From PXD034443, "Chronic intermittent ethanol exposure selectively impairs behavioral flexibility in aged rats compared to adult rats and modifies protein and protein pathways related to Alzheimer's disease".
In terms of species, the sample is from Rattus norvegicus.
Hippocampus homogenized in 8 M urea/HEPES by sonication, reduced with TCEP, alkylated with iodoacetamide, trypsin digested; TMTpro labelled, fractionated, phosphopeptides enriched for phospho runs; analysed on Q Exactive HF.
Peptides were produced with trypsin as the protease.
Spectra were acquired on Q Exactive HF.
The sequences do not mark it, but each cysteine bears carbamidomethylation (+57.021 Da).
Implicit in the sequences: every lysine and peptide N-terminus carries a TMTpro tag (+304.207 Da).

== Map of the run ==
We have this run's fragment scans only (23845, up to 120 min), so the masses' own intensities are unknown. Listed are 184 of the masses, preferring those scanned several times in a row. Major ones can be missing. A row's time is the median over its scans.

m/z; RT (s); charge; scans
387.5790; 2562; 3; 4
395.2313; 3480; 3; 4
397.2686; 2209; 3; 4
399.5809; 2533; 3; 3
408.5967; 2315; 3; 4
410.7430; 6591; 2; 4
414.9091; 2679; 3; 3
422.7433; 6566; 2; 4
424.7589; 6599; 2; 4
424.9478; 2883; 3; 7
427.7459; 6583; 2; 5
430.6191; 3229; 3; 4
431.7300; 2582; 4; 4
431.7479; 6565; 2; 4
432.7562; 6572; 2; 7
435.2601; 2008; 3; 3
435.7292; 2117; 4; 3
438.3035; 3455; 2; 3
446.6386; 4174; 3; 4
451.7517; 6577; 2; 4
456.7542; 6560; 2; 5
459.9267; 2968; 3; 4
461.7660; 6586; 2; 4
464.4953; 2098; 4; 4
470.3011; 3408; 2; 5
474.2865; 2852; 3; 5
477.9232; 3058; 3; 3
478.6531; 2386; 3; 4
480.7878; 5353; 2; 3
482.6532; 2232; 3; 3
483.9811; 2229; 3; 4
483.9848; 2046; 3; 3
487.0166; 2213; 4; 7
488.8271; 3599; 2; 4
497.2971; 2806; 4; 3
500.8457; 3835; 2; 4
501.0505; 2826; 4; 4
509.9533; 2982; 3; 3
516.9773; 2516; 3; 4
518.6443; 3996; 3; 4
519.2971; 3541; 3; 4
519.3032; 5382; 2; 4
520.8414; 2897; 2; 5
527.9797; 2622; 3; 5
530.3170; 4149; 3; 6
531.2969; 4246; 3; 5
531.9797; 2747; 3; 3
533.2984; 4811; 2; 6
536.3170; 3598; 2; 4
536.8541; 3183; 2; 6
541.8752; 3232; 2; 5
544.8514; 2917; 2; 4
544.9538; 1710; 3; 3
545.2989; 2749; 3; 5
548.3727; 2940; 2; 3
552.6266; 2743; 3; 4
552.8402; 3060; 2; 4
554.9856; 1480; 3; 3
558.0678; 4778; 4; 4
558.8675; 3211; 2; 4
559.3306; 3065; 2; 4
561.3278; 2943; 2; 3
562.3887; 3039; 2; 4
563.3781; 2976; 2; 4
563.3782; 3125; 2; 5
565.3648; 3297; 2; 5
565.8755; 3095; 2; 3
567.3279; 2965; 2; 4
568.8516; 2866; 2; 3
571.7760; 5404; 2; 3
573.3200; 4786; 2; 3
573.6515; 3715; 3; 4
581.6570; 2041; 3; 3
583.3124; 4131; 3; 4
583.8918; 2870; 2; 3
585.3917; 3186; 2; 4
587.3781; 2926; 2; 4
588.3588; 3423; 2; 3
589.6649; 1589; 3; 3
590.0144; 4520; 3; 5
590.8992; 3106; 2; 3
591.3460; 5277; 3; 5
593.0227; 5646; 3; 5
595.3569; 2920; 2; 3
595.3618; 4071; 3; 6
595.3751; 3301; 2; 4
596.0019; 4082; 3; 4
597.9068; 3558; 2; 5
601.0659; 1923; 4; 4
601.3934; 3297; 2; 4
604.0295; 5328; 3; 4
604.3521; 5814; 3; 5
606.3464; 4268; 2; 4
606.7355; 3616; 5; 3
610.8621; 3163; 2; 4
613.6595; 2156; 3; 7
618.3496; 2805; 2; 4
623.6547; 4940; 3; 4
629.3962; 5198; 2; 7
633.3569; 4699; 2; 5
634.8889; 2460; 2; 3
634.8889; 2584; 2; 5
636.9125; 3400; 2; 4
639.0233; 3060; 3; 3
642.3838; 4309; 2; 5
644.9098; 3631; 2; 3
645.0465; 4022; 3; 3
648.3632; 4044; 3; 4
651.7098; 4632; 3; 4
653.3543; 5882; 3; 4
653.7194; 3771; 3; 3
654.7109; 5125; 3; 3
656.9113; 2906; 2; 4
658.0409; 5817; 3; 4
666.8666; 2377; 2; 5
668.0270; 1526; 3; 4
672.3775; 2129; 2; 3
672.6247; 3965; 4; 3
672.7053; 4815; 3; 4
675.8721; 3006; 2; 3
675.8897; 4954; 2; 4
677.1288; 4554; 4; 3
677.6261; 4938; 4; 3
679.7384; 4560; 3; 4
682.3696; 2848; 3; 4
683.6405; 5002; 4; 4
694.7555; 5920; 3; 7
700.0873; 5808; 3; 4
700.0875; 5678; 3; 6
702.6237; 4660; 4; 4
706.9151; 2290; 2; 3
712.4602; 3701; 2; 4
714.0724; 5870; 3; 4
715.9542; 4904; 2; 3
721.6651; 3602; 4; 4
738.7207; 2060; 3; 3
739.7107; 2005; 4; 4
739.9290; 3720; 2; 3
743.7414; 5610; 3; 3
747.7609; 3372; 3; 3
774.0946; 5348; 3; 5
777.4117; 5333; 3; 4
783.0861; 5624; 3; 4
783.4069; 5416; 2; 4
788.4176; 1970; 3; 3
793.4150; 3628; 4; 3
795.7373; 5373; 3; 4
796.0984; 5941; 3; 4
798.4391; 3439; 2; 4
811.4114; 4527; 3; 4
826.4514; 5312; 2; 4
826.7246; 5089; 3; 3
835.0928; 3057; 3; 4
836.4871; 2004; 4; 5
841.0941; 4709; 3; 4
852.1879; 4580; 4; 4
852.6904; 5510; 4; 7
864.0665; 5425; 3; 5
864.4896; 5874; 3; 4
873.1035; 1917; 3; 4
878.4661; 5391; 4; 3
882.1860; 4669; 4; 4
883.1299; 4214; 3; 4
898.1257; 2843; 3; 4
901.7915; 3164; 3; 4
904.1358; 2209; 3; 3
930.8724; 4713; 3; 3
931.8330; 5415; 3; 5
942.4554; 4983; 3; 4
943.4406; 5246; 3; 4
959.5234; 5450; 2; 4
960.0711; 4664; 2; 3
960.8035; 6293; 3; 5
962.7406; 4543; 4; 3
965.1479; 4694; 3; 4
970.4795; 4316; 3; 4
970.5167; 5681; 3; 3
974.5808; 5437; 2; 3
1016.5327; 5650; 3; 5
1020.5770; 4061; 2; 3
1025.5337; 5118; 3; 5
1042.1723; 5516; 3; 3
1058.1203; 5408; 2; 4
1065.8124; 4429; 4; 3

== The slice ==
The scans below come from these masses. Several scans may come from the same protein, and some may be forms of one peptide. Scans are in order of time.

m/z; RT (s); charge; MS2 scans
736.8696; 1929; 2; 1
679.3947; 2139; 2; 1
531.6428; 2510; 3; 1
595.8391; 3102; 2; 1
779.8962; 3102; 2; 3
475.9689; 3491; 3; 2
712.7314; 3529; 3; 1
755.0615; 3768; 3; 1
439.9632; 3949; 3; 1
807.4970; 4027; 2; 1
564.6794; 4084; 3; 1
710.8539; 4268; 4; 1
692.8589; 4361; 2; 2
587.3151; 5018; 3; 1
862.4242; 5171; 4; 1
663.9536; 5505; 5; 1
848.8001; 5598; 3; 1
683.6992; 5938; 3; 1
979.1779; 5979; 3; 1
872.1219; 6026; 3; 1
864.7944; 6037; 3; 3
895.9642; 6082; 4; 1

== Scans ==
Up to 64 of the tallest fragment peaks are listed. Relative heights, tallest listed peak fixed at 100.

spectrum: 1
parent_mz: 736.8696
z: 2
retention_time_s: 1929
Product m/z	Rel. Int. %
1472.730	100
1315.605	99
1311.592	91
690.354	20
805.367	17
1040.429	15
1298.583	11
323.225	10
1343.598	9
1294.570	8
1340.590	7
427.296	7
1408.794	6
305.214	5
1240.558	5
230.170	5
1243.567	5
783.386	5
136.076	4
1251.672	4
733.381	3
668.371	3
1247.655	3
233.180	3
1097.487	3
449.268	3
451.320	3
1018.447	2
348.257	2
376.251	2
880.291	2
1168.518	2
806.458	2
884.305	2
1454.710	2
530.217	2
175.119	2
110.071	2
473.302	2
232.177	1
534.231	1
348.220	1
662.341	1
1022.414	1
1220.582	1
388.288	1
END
Ion assignments: no assignments
Plausible peptides: no confident match

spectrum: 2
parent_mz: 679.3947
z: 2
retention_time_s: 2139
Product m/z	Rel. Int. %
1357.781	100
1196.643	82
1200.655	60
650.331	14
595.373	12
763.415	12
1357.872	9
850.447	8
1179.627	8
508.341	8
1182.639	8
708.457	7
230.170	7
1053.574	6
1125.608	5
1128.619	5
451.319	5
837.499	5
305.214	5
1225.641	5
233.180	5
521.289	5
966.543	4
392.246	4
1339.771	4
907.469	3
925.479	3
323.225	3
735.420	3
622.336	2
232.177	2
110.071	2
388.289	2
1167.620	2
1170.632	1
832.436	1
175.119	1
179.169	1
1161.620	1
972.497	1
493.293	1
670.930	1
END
Ion assignments: {"y1": 451.319, "y2": 508.341, "y3": 595.373, "y4": 708.457, "y5": 837.499, "y6": 966.543, "b1": 392.246, "b2": 521.289, "b3": 650.331, "b4": 763.415, "b5": 850.447, "b6": 907.469, "b5-H2O": 832.436, "a2": 493.293, "a3": 622.336, "a4": 735.420, "prec": 1357.781, "cleaved tag": 305.214}
Plausible peptides:
1. SEELSGK (almost certain, 99%)
Source protein: PTPRF interacting protein alpha 4 (Ppfia4, A0A8I5ZQL8)

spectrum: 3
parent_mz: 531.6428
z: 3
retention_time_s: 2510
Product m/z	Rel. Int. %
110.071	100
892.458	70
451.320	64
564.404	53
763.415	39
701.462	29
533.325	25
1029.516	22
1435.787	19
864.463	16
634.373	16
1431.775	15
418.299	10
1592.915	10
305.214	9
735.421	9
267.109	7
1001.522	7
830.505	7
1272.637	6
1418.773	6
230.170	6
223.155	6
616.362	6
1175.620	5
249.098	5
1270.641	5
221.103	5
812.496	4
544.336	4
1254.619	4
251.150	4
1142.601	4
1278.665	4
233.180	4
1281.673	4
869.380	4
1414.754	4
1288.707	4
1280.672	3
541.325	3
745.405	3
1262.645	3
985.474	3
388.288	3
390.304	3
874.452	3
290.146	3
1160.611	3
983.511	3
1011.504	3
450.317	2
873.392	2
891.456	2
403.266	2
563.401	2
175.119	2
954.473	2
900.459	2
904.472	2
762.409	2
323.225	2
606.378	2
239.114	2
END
Ion assignments: {"y1": 451.320, "y2": 564.404, "y3": 701.462, "y4": 830.505, "y7": 1175.620, "b1": 418.299, "b2": 533.325, "b3": 634.373, "b4": 763.415, "b5": 892.458, "b6": 1029.516, "b7": 1142.601, "y4-H2O": 812.496, "b3-H2O": 616.362, "b4-H2O": 745.405, "b5-H2O": 874.452, "b6-H2O": 1011.504, "a1": 390.304, "a3": 606.378, "a4": 735.421, "a5": 864.463, "a6": 1001.522, "prec": 1592.915, "int HL-CO": 223.155, "int EH-CO": 239.114, "int EH-H2O": 249.098, "int HL": 251.150, "int EH": 267.109, "immonium H": 110.071, "cleaved tag": 305.214}
Plausible peptides:
1. LDTEEHLK (almost certain, 99%)
Source protein: Polyribonucleotide nucleotidyltransferase 1, mitochondrial (Pnpt1, G3V6G7)

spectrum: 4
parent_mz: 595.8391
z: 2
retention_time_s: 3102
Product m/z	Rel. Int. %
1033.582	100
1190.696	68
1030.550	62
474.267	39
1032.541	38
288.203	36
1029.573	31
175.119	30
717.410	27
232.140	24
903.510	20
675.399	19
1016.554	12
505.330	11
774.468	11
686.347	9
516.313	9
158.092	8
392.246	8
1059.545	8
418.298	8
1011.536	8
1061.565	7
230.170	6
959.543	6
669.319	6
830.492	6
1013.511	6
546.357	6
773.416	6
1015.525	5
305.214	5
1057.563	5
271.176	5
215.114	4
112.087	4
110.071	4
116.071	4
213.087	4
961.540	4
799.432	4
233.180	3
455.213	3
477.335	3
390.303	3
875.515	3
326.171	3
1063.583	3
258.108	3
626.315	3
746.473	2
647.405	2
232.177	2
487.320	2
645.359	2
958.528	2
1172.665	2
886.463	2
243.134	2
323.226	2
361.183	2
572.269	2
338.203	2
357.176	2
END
Ion assignments: {"y1": 175.119, "y2": 232.140, "y3": 361.183, "y4": 474.267, "y6": 686.347, "y7": 799.432, "b1": 392.246, "b2": 505.330, "b4": 717.410, "b5": 830.492, "b6": 959.543, "b7": 1016.554, "y1-NH3": 158.092, "y2-NH3": 215.114, "y5-NH3": 572.269, "y6-NH3": 669.319, "b2-H2O": 487.320, "a2": 477.335, "int LPD": 326.171, "int PDLE": 455.213, "immonium R-NH3": 112.087, "cleaved tag": 305.214}
Plausible peptides:
1. SLPDLEGR (almost certain, 99%)
Source protein: 26S proteasome regulatory subunit 7 (Psmc2, Q63347)

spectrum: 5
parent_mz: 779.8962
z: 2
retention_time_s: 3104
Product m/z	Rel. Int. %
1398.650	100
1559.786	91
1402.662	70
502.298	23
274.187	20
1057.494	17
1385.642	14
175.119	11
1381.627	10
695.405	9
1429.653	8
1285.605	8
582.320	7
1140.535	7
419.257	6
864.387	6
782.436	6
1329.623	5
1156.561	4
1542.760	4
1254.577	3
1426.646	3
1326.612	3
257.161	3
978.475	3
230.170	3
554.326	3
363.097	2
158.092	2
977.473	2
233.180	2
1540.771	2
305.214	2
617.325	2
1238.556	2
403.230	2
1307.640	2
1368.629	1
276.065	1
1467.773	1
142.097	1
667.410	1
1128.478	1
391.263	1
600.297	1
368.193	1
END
Ion assignments: {"y1": 175.119, "y2": 274.187, "y3": 403.230, "y4": 502.298, "y5": 617.325, "y7": 864.387, "y8": 977.473, "y9": 1140.535, "b1": 419.257, "b2": 582.320, "b3": 695.405, "b4": 782.436, "b6": 1057.494, "b7": 1156.561, "b8": 1285.605, "y1-NH3": 158.092, "y2-NH3": 257.161, "y5-NH3": 600.297, "a1": 391.263, "a2": 554.326, "a3": 667.410, "int SCD": 363.097, "cleaved tag": 305.214}
Plausible peptides:
1. NYLSCDVEVR (almost certain, 99%)
Source protein: Glycerol-3-phosphate dehydrogenase, mitochondrial (Gpd2, P35571)

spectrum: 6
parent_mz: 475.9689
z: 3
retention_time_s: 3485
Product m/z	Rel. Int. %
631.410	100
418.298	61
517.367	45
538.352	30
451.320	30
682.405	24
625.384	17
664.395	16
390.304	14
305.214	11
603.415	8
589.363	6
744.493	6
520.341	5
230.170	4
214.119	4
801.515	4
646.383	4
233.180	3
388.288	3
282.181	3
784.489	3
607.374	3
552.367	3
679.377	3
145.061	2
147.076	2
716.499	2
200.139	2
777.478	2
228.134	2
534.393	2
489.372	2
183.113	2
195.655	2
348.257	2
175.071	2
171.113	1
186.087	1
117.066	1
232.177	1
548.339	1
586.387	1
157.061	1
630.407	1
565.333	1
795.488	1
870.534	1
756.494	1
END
Ion assignments: {"y1": 451.320, "y2": 538.352, "y3": 625.384, "y4": 682.405, "y5": 795.488, "b1": 418.298, "b2": 517.367, "b3": 631.410, "b4": 744.493, "b5": 801.515, "y2-H2O": 520.341, "y3-H2O": 607.374, "y4-H2O": 664.395, "y5-H2O": 777.478, "b5-NH3": 784.489, "b6-H2O": 870.534, "a1": 390.304, "a2": 489.372, "a3": 603.415, "a4": 716.499, "int GS-CO": 117.066, "int GS": 145.061, "int SS-CO": 147.076, "int SS-H2O": 157.061, "int LG": 171.113, "int SS": 175.071, "int NL-CO": 200.139, "int VN": 214.119, "int NL": 228.134, "cleaved tag": 305.214}
Plausible peptides:
1. IVNLGSSK (almost certain, 99%)
Source protein: PHD finger-like domain-containing protein 5A (Phf5a, P83871)

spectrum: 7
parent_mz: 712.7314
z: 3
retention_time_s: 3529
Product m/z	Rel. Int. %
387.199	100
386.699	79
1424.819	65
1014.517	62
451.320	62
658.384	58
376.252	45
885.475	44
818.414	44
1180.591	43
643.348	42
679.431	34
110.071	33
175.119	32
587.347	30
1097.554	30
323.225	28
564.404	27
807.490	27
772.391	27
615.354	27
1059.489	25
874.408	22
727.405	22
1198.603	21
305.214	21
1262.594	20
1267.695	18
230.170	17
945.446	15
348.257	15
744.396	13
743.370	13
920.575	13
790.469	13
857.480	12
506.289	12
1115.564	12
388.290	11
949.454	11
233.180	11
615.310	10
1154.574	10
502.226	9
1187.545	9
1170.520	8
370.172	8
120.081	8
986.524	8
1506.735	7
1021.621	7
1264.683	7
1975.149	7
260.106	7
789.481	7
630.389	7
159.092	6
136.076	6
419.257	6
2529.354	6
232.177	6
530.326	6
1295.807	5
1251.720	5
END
Ion assignments: {"y1": 451.320, "y2": 564.404, "y3": 679.431, "y4": 807.490, "y5": 920.575, "y6": 1021.621, "y8": 1251.720, "b1": 419.257, "b2": 506.289, "b3": 643.348, "b4": 772.391, "b4 2+": 386.699, "b5": 885.475, "b6": 1014.517, "b7": 1115.564, "y4-H2O": 789.481, "y4-NH3": 790.469, "b7-H2O": 1097.554, "b8-H2O": 1198.603, "a3": 615.354, "a4": 744.396, "a5": 857.480, "a6": 986.524, "immonium H": 110.071, "cleaved tag": 305.214}
Plausible peptides:
1. NSHEIETTLQDIK (almost certain, 99%)
Source protein: Spectrin alpha chain, erythrocytic 1 (Spta1, D4A678)
Further peaks fit a co-eluting peptide: APGGACMQNAMQLDPDR/3 at m/z 712.67, with y1 175.119, y3 387.199, y4 502.226, b3 530.326, b4 587.347, y5 615.310, b5 658.384, y6 743.370, b6 818.414, y7 874.408, y8 945.446, b7 949.454, y9 1059.489, y10 1187.545, b10 1262.594

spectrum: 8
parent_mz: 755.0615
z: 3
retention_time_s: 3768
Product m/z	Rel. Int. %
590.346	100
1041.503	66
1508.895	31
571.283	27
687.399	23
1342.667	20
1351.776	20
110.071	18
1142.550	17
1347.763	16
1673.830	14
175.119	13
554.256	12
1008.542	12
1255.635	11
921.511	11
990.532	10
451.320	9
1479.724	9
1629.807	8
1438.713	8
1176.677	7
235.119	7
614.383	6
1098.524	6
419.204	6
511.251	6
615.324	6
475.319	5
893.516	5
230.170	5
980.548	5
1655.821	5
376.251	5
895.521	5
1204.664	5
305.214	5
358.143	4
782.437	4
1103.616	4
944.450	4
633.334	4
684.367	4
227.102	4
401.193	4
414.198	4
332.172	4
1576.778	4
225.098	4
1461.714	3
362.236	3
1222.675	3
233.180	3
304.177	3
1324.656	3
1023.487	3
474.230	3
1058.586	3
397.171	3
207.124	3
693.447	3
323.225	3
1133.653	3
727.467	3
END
Ion assignments: {"y1": 175.119, "y4": 474.230, "y5": 571.283, "y6": 684.367, "y8": 944.450, "y9": 1041.503, "y10": 1142.550, "y11": 1255.635, "y12": 1342.667, "y13": 1479.724, "y14": 1576.778, "y15": 1673.830, "b1": 362.236, "b2": 475.319, "b3": 590.346, "b4": 687.399, "b6": 921.511, "b7": 1008.542, "b9": 1222.675, "y5-NH3": 554.256, "y9-H2O": 1023.487, "y12-H2O": 1324.656, "y13-H2O": 1461.714, "y15-H2O": 1655.821, "b7-H2O": 990.532, "b8-H2O": 1103.616, "b9-H2O": 1204.664, "a6": 893.516, "a7": 980.548, "int PH-CO": 207.124, "int HS": 225.098, "int PE": 227.102, "int PH": 235.119, "int PPH": 332.172, "int PEM": 358.143, "int PPSD": 397.171, "int PPHS": 419.204, "int PPHSLT": 633.334, "immonium H": 110.071, "cleaved tag": 305.214}
Plausible peptides:
1. GIDPPHSLTPEMIPPSDR (almost certain, 99%)
Source protein: Epidermal growth factor receptor substrate 15 (Eps15, A7BFV9)

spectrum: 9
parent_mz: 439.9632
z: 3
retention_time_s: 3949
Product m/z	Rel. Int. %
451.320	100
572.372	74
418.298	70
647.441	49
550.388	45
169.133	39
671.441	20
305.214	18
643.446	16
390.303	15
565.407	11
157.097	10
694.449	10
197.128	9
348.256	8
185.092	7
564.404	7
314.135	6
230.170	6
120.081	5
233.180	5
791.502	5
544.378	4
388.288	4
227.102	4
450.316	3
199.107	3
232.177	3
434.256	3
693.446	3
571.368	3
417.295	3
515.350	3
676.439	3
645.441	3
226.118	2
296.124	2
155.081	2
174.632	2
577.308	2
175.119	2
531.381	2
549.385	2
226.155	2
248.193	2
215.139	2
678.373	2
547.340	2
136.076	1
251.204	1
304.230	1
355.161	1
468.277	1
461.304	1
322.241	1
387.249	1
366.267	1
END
Ion assignments: {"y1": 451.320, "y2": 550.388, "y3": 647.441, "b1": 418.298, "b2": 515.350, "b3": 572.372, "b4": 671.441, "a1": 390.303, "a3": 544.378, "a4": 643.446, "int PG": 155.081, "int GV": 157.097, "int VP-CO": 169.133, "int VP": 197.128, "cleaved tag": 305.214}
Plausible peptides:
1. LPGVPVK (almost certain, 98%)
Source protein: Polyribonucleotide nucleotidyltransferase 1, mitochondrial (Pnpt1, G3V6G7)

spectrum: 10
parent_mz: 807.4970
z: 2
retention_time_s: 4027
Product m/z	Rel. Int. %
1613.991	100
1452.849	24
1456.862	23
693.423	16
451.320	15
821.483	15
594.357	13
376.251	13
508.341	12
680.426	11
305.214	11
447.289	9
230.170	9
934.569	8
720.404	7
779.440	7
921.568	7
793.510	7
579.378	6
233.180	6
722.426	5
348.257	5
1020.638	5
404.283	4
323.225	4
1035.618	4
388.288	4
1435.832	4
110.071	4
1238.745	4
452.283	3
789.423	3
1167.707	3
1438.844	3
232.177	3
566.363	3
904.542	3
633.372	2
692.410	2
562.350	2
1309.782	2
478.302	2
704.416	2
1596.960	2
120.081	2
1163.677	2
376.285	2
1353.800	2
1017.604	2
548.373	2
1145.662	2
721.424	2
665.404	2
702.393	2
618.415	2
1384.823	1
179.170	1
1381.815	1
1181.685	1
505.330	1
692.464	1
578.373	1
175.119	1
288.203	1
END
Ion assignments: {"y1": 451.320, "y2": 579.378, "y3": 680.426, "y4": 793.510, "y5": 921.568, "y6": 1020.638, "y7": 1167.707, "y8": 1238.745, "b1": 376.251, "b2": 447.289, "b3": 594.357, "b4": 693.423, "b5": 821.483, "b6": 934.569, "b7": 1035.618, "b8": 1163.677, "y2-NH3": 562.350, "y5-NH3": 904.542, "y5-H2O 2+": 452.283, "b7-H2O": 1017.604, "b8-H2O": 1145.662, "a1": 348.257, "a3": 566.363, "prec": 1613.991, "immonium F": 120.081, "cleaved tag": 305.214}
Plausible peptides:
1. AAFVQLTQK (almost certain, 99%)
Source protein: Protein ZNF365 (Znf365, Q5PQS2)

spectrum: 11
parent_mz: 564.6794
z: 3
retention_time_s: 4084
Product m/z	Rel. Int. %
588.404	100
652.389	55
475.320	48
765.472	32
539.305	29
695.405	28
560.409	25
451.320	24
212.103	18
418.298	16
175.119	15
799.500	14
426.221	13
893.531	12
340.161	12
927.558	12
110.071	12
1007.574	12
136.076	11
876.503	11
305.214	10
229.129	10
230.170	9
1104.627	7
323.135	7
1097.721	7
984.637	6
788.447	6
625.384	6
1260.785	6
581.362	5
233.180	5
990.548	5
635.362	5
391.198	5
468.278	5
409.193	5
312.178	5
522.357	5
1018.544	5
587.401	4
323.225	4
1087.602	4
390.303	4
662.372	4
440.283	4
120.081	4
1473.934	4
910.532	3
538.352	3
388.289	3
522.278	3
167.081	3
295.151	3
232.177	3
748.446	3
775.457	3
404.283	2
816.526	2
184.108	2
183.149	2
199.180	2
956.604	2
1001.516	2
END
Ion assignments: {"y1": 175.119, "y2": 312.178, "y3": 426.221, "y4": 539.305, "y5": 652.389, "y6": 765.472, "y7": 893.531, "y8": 1007.574, "y9": 1104.627, "b1": 418.298, "b2": 475.320, "b3": 588.404, "b5": 799.500, "b6": 927.558, "y2-NH3": 295.151, "y3-NH3": 409.193, "y4-NH3": 522.278, "y5-NH3": 635.362, "y6-NH3": 748.446, "y7-NH3": 876.503, "y8-NH3": 990.548, "y9-NH3": 1087.602, "b6-NH3": 910.532, "a1": 390.303, "a3": 560.409, "int PN-CO": 184.108, "int PN": 212.103, "int PNQ": 340.161, "immonium H": 110.071, "cleaved tag": 305.214}
Plausible peptides:
1. LGLPNQLLINHR (almost certain, 99%)
Source protein: X-linked retinitis pigmentosa GTPase regulator (Rpgr, A0A8I6AFA8)

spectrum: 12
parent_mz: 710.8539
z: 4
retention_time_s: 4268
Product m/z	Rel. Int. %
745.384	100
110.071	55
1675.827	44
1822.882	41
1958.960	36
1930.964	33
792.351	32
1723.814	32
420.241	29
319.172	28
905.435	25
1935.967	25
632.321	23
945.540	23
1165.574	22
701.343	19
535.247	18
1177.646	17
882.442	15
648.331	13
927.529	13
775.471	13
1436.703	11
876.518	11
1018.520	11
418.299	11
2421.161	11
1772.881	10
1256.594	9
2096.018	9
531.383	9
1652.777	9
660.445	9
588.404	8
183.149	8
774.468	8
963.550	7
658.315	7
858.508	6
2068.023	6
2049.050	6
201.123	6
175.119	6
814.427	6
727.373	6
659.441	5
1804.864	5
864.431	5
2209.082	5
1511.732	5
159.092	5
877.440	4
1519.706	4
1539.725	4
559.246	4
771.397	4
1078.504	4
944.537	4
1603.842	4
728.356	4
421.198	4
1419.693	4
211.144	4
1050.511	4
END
Ion assignments: {"y1": 175.119, "y3": 319.172, "y5": 535.247, "y6": 648.331, "y7": 745.384, "y8": 882.442, "y10": 1165.574, "y12": 1436.703, "y14": 1652.777, "y15": 1723.814, "y16": 1822.882, "y17": 1935.967, "y18": 2049.050, "y19": 2209.082, "y21": 2421.161, "b1": 420.241, "b3": 632.321, "b4": 792.351, "b5": 905.435, "b6": 1018.520, "b12": 1675.827, "b13": 1772.881, "b14": 1958.960, "b15": 2096.018, "y7-H2O": 727.373, "y7-NH3": 728.356, "y8-H2O": 864.431, "y9-H2O": 1050.511, "y16-H2O": 1804.864, "a5": 877.440, "a14": 1930.964, "a15": 2068.023, "int PL-CO": 183.149, "int PL": 211.144, "int PWH": 421.198, "immonium H": 110.071, "immonium W": 159.092}
Plausible peptides:
1. DPDCLLVATDRDPWHPLTDGSR (almost certain, 99%)
Source protein: Chronophin (Pdxp, Q8VD52)

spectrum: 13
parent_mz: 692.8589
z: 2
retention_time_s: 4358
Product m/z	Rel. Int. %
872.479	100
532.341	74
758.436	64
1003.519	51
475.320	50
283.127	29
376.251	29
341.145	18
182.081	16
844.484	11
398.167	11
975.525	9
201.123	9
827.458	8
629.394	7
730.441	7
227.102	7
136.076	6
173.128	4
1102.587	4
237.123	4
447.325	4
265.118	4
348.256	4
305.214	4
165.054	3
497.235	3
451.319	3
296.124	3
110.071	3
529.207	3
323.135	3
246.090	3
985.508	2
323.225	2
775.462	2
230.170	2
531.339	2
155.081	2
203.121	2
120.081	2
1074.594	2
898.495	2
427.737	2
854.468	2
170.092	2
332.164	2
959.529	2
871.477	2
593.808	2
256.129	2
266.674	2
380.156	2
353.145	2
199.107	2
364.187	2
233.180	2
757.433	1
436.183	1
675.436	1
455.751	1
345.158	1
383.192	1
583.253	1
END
Ion assignments: {"y1": 182.081, "y2": 283.127, "b1": 376.251, "b2": 475.320, "b3": 532.341, "b4": 629.394, "b5": 758.436, "b6": 872.479, "b7": 1003.519, "b8": 1102.587, "y2-H2O": 265.118, "y3-H2O": 364.187, "b6-H2O": 854.468, "b7-H2O": 985.508, "a1": 348.256, "a2": 447.325, "a5": 730.441, "a6": 844.484, "a7": 975.525, "a8": 1074.594, "int GP": 155.081, "int VT-CO": 173.128, "int PE-CO": 199.107, "int VT": 201.123, "int PE": 227.102, "int NM": 246.090, "int PEN-H2O": 323.135, "int MVT": 332.164, "int PEN": 341.145, "int NMV": 345.158, "int VGPE": 383.192, "int GPEN": 398.167, "immonium Y": 136.076, "cleaved tag": 305.214}
Plausible peptides:
1. AVGPENMVTY (almost certain, 99%)
Source protein: OX-2 membrane glycoprotein (Cd200, P04218)

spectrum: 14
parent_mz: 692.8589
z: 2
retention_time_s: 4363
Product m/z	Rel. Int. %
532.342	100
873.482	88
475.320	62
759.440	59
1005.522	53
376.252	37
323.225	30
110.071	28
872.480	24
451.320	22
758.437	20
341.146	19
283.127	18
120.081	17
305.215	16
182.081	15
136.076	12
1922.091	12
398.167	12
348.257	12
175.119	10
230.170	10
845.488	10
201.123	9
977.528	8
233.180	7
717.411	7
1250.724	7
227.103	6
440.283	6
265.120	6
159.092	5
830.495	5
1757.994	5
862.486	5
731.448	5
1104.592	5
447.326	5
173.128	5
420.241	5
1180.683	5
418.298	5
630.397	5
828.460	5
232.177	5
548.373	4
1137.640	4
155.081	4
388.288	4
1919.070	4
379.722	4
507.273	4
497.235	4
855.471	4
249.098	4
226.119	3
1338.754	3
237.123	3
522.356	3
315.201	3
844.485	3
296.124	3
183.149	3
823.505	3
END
The same precursor as scan 13 and at about the same time. Shared peaks include scan 13's b1, b2, b3, b5, b6, y1 and y2.
Ion assignments: {"y1": 182.081, "y2": 283.127, "b1": 376.252, "b2": 475.320, "b3": 532.342, "b5": 758.437, "b6": 872.480, "y2-H2O": 265.120, "a1": 348.257, "a2": 447.326, "a6": 844.485, "int PEN": 341.146, "int GPEN": 398.167, "immonium Y": 136.076, "cleaved tag": 305.215}
Plausible peptides:
1. AVGPENMVTY (almost certain, 99%)
Source protein: OX-2 membrane glycoprotein (Cd200, P04218)

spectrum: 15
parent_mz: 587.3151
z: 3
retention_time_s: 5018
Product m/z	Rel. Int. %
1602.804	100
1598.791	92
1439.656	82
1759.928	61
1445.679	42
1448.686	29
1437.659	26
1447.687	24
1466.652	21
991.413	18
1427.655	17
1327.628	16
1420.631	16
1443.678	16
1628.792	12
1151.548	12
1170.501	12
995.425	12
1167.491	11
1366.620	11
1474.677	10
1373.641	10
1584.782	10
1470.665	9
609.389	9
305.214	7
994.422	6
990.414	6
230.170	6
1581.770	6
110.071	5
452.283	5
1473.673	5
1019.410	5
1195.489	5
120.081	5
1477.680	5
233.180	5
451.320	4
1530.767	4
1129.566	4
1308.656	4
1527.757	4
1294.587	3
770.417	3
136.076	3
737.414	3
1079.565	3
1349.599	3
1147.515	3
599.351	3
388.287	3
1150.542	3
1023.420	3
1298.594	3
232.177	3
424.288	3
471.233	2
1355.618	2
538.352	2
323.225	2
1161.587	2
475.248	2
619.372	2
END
Ion assignments: {"y1": 451.320, "y2": 538.352, "y3": 609.389, "y8": 1161.587, "y9": 1308.656, "b1": 452.283, "b2": 599.351, "b4": 770.417, "b7": 1151.548, "a1": 424.288, "prec": 1759.928, "immonium F": 120.081, "cleaved tag": 305.214}
Plausible peptides:
1. FFGNLMDASK and a sodium ion in place of a proton (+21.982 Da), position not fixed by the fragments (about even, 40%)
Source protein: Phosphoglucomutase-1 (Pgm1, P38652), if the peptide is right

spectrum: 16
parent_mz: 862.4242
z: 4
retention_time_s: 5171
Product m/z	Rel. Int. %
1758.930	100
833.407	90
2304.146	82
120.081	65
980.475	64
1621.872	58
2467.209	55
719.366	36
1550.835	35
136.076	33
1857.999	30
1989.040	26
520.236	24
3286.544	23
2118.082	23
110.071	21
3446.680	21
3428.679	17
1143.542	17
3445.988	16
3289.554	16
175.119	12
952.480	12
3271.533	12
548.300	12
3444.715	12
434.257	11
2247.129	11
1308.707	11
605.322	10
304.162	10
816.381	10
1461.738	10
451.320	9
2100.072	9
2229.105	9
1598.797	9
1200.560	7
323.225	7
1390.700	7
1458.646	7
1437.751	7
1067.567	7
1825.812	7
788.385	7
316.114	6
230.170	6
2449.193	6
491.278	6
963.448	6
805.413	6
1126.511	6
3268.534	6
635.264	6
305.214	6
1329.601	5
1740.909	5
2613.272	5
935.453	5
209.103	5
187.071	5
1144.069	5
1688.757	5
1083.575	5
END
Ion assignments: {"y1": 175.119, "y2": 304.162, "y4": 520.236, "y5": 635.264, "y6": 1067.567, "y8": 1308.707, "y9": 1437.751, "y10": 1550.835, "y11": 1621.872, "y12": 1758.930, "y13": 1857.999, "y14": 1989.040, "y15": 2118.082, "y16": 2247.129, "y17": 2304.146, "y18": 2467.209, "b1": 434.257, "b2": 491.278, "b3": 548.300, "b4": 605.322, "b5": 719.366, "b6": 833.407, "b7": 980.475, "b8": 1143.542, "b9": 1200.560, "b10": 1329.601, "b11": 1458.646, "b13": 1688.757, "b14": 1825.812, "y12-H2O": 1740.909, "y15-H2O": 2100.072, "y16-H2O": 2229.105, "y17-NH3 2+": 1144.069, "y18-H2O": 2449.193, "b6-NH3": 816.381, "b7-NH3": 963.448, "b8-NH3": 1126.511, "a6": 805.413, "a7": 952.480, "prec": 3446.680, "int GE": 187.071, "int HA": 209.103, "int GEE": 316.114, "immonium H": 110.071, "immonium F": 120.081, "immonium Y": 136.076, "cleaved tag": 305.214}
Plausible peptides:
1. EGGGNNFYGEEMVHALEQLKDSEER (almost certain, 99%)
Source protein: Glutathione synthetase (Gss, P46413)

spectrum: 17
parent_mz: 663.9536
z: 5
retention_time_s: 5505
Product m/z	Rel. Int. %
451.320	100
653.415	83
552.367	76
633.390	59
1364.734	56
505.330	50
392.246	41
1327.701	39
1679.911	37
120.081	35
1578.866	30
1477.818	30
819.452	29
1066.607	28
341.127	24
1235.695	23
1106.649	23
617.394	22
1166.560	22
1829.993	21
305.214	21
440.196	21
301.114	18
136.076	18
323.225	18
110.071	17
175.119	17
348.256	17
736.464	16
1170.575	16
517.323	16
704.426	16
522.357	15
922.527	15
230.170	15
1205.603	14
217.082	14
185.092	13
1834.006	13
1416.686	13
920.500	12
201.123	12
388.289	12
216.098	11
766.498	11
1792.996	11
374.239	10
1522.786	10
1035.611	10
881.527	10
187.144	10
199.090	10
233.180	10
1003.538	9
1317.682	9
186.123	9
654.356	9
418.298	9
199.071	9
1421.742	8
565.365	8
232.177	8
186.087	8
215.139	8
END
Ion assignments: {"y1": 175.119, "y3": 736.464, "y5": 922.527, "y6": 1035.611, "y7": 1106.649, "y8": 1235.695, "y9": 1364.734, "y10": 1477.818, "y11": 1578.866, "y12": 1679.911, "y13": 1792.996, "b1": 392.246, "b2": 505.330, "b3": 633.390, "b4": 704.426, "b5": 819.452, "b6": 920.500, "b7-H2O": 1003.538, "cleaved tag": 305.214}
Plausible peptides:
1. SLQADTTNTDTALTTLEEALADKER (almost certain, 99%)
Source protein: ELKS/Rab6-interacting/CAST family member 1 (Erc1, Q811U3)

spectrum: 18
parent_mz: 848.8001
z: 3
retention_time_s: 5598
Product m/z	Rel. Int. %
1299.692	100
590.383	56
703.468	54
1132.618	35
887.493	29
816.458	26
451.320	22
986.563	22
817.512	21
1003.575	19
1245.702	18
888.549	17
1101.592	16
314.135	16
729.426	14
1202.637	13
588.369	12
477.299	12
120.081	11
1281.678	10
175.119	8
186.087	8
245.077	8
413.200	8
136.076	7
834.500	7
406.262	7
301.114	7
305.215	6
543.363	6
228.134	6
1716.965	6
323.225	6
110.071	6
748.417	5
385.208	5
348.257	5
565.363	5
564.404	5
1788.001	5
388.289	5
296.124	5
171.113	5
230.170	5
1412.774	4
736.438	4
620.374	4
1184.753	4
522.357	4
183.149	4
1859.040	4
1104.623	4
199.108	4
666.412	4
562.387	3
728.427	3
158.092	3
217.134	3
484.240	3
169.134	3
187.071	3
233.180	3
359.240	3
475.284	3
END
Ion assignments: {"y1": 175.119, "y3": 359.240, "y5": 543.363, "y7": 729.426, "y8": 816.458, "y9": 887.493, "y10": 986.563, "y11": 1101.592, "y12": 1202.637, "y13": 1299.692, "y14": 1412.774, "b1": 406.262, "b2": 477.299, "b3": 590.383, "b4": 703.468, "b5": 817.512, "b6": 888.549, "b7": 1003.575, "b8": 1132.618, "b9": 1245.702, "y1-NH3": 158.092, "y13-H2O": 1281.678, "a3": 562.387, "a8": 1104.623, "int VA": 171.113, "int NA": 186.087, "int AD": 187.071, "int PT": 199.108, "int IN": 228.134, "int DE": 245.077, "int PTD-H2O": 296.124, "int NAD": 301.114, "int PTD": 314.135, "int PTDV": 413.200, "int PTDVA": 484.240, "cleaved tag": 305.215}
Plausible peptides:
1. TALINADELPTDVASGEALLAR (almost certain, 99%)
Source protein: Spectrin alpha chain, erythrocytic 1 (Spta1, D4A678)

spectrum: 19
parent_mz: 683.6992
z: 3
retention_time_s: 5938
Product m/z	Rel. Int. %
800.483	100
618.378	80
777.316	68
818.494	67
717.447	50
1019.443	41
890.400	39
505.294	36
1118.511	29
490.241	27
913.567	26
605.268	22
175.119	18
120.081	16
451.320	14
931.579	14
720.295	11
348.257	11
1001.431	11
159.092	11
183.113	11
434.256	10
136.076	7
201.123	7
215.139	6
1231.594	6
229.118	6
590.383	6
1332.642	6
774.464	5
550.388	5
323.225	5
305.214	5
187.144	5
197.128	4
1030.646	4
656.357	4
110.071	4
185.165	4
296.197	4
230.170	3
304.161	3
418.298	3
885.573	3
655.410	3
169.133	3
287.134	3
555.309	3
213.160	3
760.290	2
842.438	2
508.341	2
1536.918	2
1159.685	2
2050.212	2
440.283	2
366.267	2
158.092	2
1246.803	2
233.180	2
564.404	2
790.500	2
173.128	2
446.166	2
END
Ion assignments: {"y1": 175.119, "y2": 304.161, "y3": 490.241, "y4": 605.268, "y5": 720.295, "y6": 777.316, "y7": 890.400, "y8": 1019.443, "y9": 1118.511, "y10": 1231.594, "y11": 1332.642, "b1": 434.256, "b2": 505.294, "b3": 618.378, "b4": 717.447, "b5": 818.494, "b6": 931.579, "b7": 1030.646, "b8": 1159.685, "y1-NH3": 158.092, "y2-NH3": 287.134, "y6-NH3": 760.290, "y8-H2O": 1001.431, "b5-H2O": 800.483, "b6-H2O": 913.567, "a3": 590.383, "a5": 790.500, "int VT-CO": 173.128, "int VT-H2O": 183.113, "int IV-CO": 185.165, "int TL-CO": 187.144, "int TL-H2O": 197.128, "int VT": 201.123, "int IV": 213.160, "int TL": 215.139, "int VE": 229.118, "immonium W": 159.092, "cleaved tag": 305.214}
Plausible peptides:
1. EAIVTLVELGDDWER (almost certain, 99%)
Source protein: Spectrin alpha chain, erythrocytic 1 (Spta1, D4A678)

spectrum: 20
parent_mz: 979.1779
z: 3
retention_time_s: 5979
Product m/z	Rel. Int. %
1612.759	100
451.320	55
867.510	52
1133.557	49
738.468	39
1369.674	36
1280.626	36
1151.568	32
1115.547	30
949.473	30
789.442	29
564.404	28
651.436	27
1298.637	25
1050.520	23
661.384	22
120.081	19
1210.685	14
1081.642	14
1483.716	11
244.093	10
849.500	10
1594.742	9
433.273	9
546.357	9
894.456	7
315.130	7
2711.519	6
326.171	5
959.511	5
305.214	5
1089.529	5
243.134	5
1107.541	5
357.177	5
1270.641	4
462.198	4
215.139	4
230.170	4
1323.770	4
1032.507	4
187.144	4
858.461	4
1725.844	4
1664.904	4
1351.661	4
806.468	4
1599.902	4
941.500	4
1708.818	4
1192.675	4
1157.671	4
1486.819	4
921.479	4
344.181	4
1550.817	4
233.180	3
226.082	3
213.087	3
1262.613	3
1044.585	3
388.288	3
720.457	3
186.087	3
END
Ion assignments: {"y1": 451.320, "y2": 564.404, "y3": 651.436, "y4": 738.468, "y5": 867.510, "y7": 1081.642, "y8": 1210.685, "y9": 1323.770, "b1": 433.273, "b2": 546.357, "b3": 661.384, "b4": 789.442, "b5": 949.473, "b6": 1050.520, "b7": 1151.568, "b8": 1298.637, "b9": 1369.674, "b10": 1483.716, "b11": 1612.759, "b12": 1725.844, "y4-H2O": 720.457, "y5-H2O": 849.500, "y8-H2O": 1192.675, "b6-H2O": 1032.507, "b7-H2O": 1133.557, "b8-H2O": 1280.626, "b9-H2O": 1351.661, "b11-H2O": 1594.742, "b12-NH3": 1708.818, "a5": 921.479, "a8": 1270.641, "int AN": 186.087, "int TI-CO": 187.144, "int TI": 215.139, "int EI": 243.134, "int DQ": 244.093, "int ANE": 315.130, "int IET-H2O": 326.171, "int IET": 344.181, "int LDQ": 357.177, "int FANE": 462.198, "immonium F": 120.081, "cleaved tag": 305.214}
Plausible peptides:
1. QLDQCTTFANEIETIESSLK (almost certain, 99%)
Source protein: Utrophin (Utrn, G3V7L1)

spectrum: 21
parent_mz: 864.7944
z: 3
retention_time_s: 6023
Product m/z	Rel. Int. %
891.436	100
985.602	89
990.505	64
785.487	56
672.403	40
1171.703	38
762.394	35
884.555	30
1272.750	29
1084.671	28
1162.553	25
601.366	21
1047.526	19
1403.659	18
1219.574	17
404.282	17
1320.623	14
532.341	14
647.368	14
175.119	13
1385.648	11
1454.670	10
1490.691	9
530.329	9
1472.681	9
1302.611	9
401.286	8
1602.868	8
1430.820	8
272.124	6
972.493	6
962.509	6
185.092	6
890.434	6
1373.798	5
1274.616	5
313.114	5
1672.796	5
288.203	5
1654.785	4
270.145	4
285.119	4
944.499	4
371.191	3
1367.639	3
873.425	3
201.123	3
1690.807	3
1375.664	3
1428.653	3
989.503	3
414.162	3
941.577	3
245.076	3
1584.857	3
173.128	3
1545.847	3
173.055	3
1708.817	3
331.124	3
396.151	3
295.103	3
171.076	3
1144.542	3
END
Ion assignments: {"y1": 175.119, "y2": 288.203, "y3": 401.286, "y4": 530.329, "y5": 601.366, "y6": 672.403, "y7": 785.487, "y8": 884.555, "y9": 985.602, "y10": 1084.671, "y11": 1171.703, "y12": 1272.750, "y13": 1373.798, "y14": 1430.820, "y15": 1545.847, "y16": 1602.868, "b1": 404.282, "b2": 532.341, "b3": 647.368, "b4": 762.394, "b5": 891.436, "b6": 990.505, "b7": 1047.526, "b8": 1162.553, "b9": 1219.574, "b10": 1320.623, "b14": 1708.817, "y16-H2O": 1584.857, "b5-H2O": 873.425, "b6-H2O": 972.493, "b8-H2O": 1144.542, "b10-H2O": 1302.611, "b11-H2O": 1403.659, "b12-H2O": 1490.691, "b14-H2O": 1690.807, "a6": 962.509, "int GD": 173.055, "int VT-CO": 173.128, "int VT": 201.123, "int DE": 245.076, "int VGD": 272.124, "int GDGT": 331.124}
Plausible peptides:
1. VQDDEVGDGTTSVTVLAAELLR (almost certain, 99%)
Source protein: T-complex protein 1 subunit beta (Cct2, Q5XIM9)

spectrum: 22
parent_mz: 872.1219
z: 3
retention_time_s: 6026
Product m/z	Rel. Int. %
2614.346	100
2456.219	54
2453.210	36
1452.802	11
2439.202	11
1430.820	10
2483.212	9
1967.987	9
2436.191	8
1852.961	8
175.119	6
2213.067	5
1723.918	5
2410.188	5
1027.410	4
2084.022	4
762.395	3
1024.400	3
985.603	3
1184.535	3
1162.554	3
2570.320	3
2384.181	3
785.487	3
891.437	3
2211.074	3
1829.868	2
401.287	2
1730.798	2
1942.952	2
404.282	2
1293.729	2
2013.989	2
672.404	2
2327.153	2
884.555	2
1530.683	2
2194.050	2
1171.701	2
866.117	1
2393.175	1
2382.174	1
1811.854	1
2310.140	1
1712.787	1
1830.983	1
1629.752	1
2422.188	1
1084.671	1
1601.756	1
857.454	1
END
Compared with scan 21, this peptide measures about 21.98 Da heavier. The peaks in common include scan 21's y3, y6, y7, y8, y9, y10, y11 and y14. Moved by the same mass: that scan's b8 to 1184.535, b14 to 1730.798.
Ion assignments: {"y1": 175.119, "y3": 401.287, "y6": 672.404, "y7": 785.487, "y8": 884.555, "y9": 985.603, "y10": 1084.671, "y11": 1171.701, "y14": 1430.820, "y17": 1723.918, "y18": 1852.961, "y19": 1967.987, "y21": 2211.074, "b1": 404.282, "b4": 762.395, "b5": 891.437, "b8": 1184.535, "b12": 1530.683, "b13": 1629.752, "b14": 1730.798, "b15": 1829.868, "b16": 1942.952, "b17": 2013.989, "b20": 2327.153, "y21-NH3": 2194.050, "b14-H2O": 1712.787, "b15-H2O": 1811.854, "b20-NH3": 2310.140, "a13": 1601.756, "prec-H2O 3+": 866.117, "prec": 2614.346}
Plausible peptides:
1. VQDDEVGDGTTSVTVLAAELLR with a sodium ion in place of a proton (+21.982 Da) (unlocalised) (highly likely, 90%)
Source protein: T-complex protein 1 subunit beta (Cct2, Q5XIM9)

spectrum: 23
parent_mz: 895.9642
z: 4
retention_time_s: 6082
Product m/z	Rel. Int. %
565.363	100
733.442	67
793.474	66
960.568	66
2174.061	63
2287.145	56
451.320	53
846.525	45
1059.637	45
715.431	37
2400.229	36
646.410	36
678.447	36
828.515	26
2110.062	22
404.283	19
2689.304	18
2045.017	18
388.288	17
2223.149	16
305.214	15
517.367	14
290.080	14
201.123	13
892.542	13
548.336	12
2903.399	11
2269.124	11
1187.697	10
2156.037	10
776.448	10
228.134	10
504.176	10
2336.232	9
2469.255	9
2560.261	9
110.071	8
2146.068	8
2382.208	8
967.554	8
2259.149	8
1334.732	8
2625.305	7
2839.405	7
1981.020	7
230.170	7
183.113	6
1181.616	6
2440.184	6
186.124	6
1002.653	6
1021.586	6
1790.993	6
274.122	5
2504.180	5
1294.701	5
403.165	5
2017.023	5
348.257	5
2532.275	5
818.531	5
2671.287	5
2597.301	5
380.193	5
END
Ion assignments: {"y1": 451.320, "y2": 565.363, "y3": 678.447, "y4": 793.474, "y5": 892.542, "y6": 1021.586, "y7": 1181.616, "y8": 1294.701, "b1": 404.283, "b2": 517.367, "b3": 646.410, "b4": 733.442, "b5": 846.525, "b6": 960.568, "b7": 1059.637, "b8": 1187.697, "b9": 1334.732, "b15": 2045.017, "b16": 2174.061, "b17": 2287.145, "b18": 2400.229, "b19": 2560.261, "b20": 2689.304, "b22": 2903.399, "y2-NH3": 548.336, "y4-NH3": 776.448, "y18-H2O": 2504.180, "b4-H2O": 715.431, "b5-H2O": 828.515, "b15-CH4SO": 1981.020, "b16-CH4SO": 2110.062, "b16-H2O": 2156.037, "b17-CH4SO": 2223.149, "b17-H2O": 2269.124, "b18-CH4SO": 2336.232, "b18-H2O": 2382.208, "b20-CH4SO": 2625.305, "b20-H2O": 2671.287, "b22-CH4SO": 2839.405, "a5": 818.531, "a15": 2017.023, "a16": 2146.068, "a17": 2259.149, "a19": 2532.275, "int SI-H2O": 183.113, "int SI": 201.123, "int IN": 228.134, "int LC": 274.122, "int CE": 290.080, "int LHE": 380.193, "int LCE": 403.165, "int CEVD": 504.176, "immonium H": 110.071, "cleaved tag": 305.214}
Plausible peptides:
1. VLESINVQM[Oxidation]DEDTLHEILCEVDLNK (almost certain, 99%)
Source protein: Glycerol-3-phosphate dehydrogenase, mitochondrial (Gpd2, P35571)

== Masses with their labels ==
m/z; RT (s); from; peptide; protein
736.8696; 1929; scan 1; unknown; -
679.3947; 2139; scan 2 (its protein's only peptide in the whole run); SEELSGK; Ppfia4 (rests on one peptide)
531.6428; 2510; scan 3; LDTEEHLK; Pnpt1
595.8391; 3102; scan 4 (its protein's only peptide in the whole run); SLPDLEGR; Psmc2 (rests on one peptide)
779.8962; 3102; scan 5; NYLSCDVEVR; Gpd2
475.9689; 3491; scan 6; IVNLGSSK; Phf5a
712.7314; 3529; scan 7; NSHEIETTLQDIK; Spta1
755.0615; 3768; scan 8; GIDPPHSLTPEMIPPSDR; Eps15
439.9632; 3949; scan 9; LPGVPVK; Pnpt1
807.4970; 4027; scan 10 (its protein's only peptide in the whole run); AAFVQLTQK; Znf365 (rests on one peptide)
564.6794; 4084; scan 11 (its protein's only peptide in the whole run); LGLPNQLLINHR; Rpgr (rests on one peptide)
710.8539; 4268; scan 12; DPDCLLVATDRDPWHPLTDGSR; Pdxp
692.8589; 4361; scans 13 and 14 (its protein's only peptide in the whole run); AVGPENMVTY; Cd200 (rests on one peptide)
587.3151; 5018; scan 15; FFGNLMDASK + a sodium ion in place of a proton (+21.982 Da) (site open) (only a guess); Pgm1, if the peptide is right
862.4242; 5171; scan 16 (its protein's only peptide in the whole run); EGGGNNFYGEEMVHALEQLKDSEER; Gss (rests on one peptide)
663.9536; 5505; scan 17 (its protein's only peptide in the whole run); SLQADTTNTDTALTTLEEALADKER; Erc1 (rests on one peptide)
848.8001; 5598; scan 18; TALINADELPTDVASGEALLAR; Spta1
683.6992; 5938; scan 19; EAIVTLVELGDDWER; Spta1
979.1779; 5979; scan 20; QLDQCTTFANEIETIESSLK; Utrn
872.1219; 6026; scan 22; VQDDEVGDGTTSVTVLAAELLR, carrying a sodium ion in place of a proton (+21.982 Da) at an undetermined site; Cct2
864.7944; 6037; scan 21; VQDDEVGDGTTSVTVLAAELLR; Cct2
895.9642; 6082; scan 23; VLESINVQM[Oxidation]DEDTLHEILCEVDLNK; Gpd2

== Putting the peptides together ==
- Scans 3 and 9: 2 peptides of Polyribonucleotide nucleotidyltransferase 1, mitochondrial (Pnpt1, G3V6G7). These scans cover residues 318-325 and 563-569 of its 784 residues.
- Scans 5 and 23: 2 peptides of Glycerol-3-phosphate dehydrogenase, mitochondrial (Gpd2, P35571). These scans cover residues 381-390 and 651-675 of its 727 residues.
- Scans 7, 18 and 19: 3 peptides of Spectrin alpha chain, erythrocytic 1 (Spta1, D4A678). These scans cover residues 176-190, 388-409 and 1360-1372 of its 2415 residues.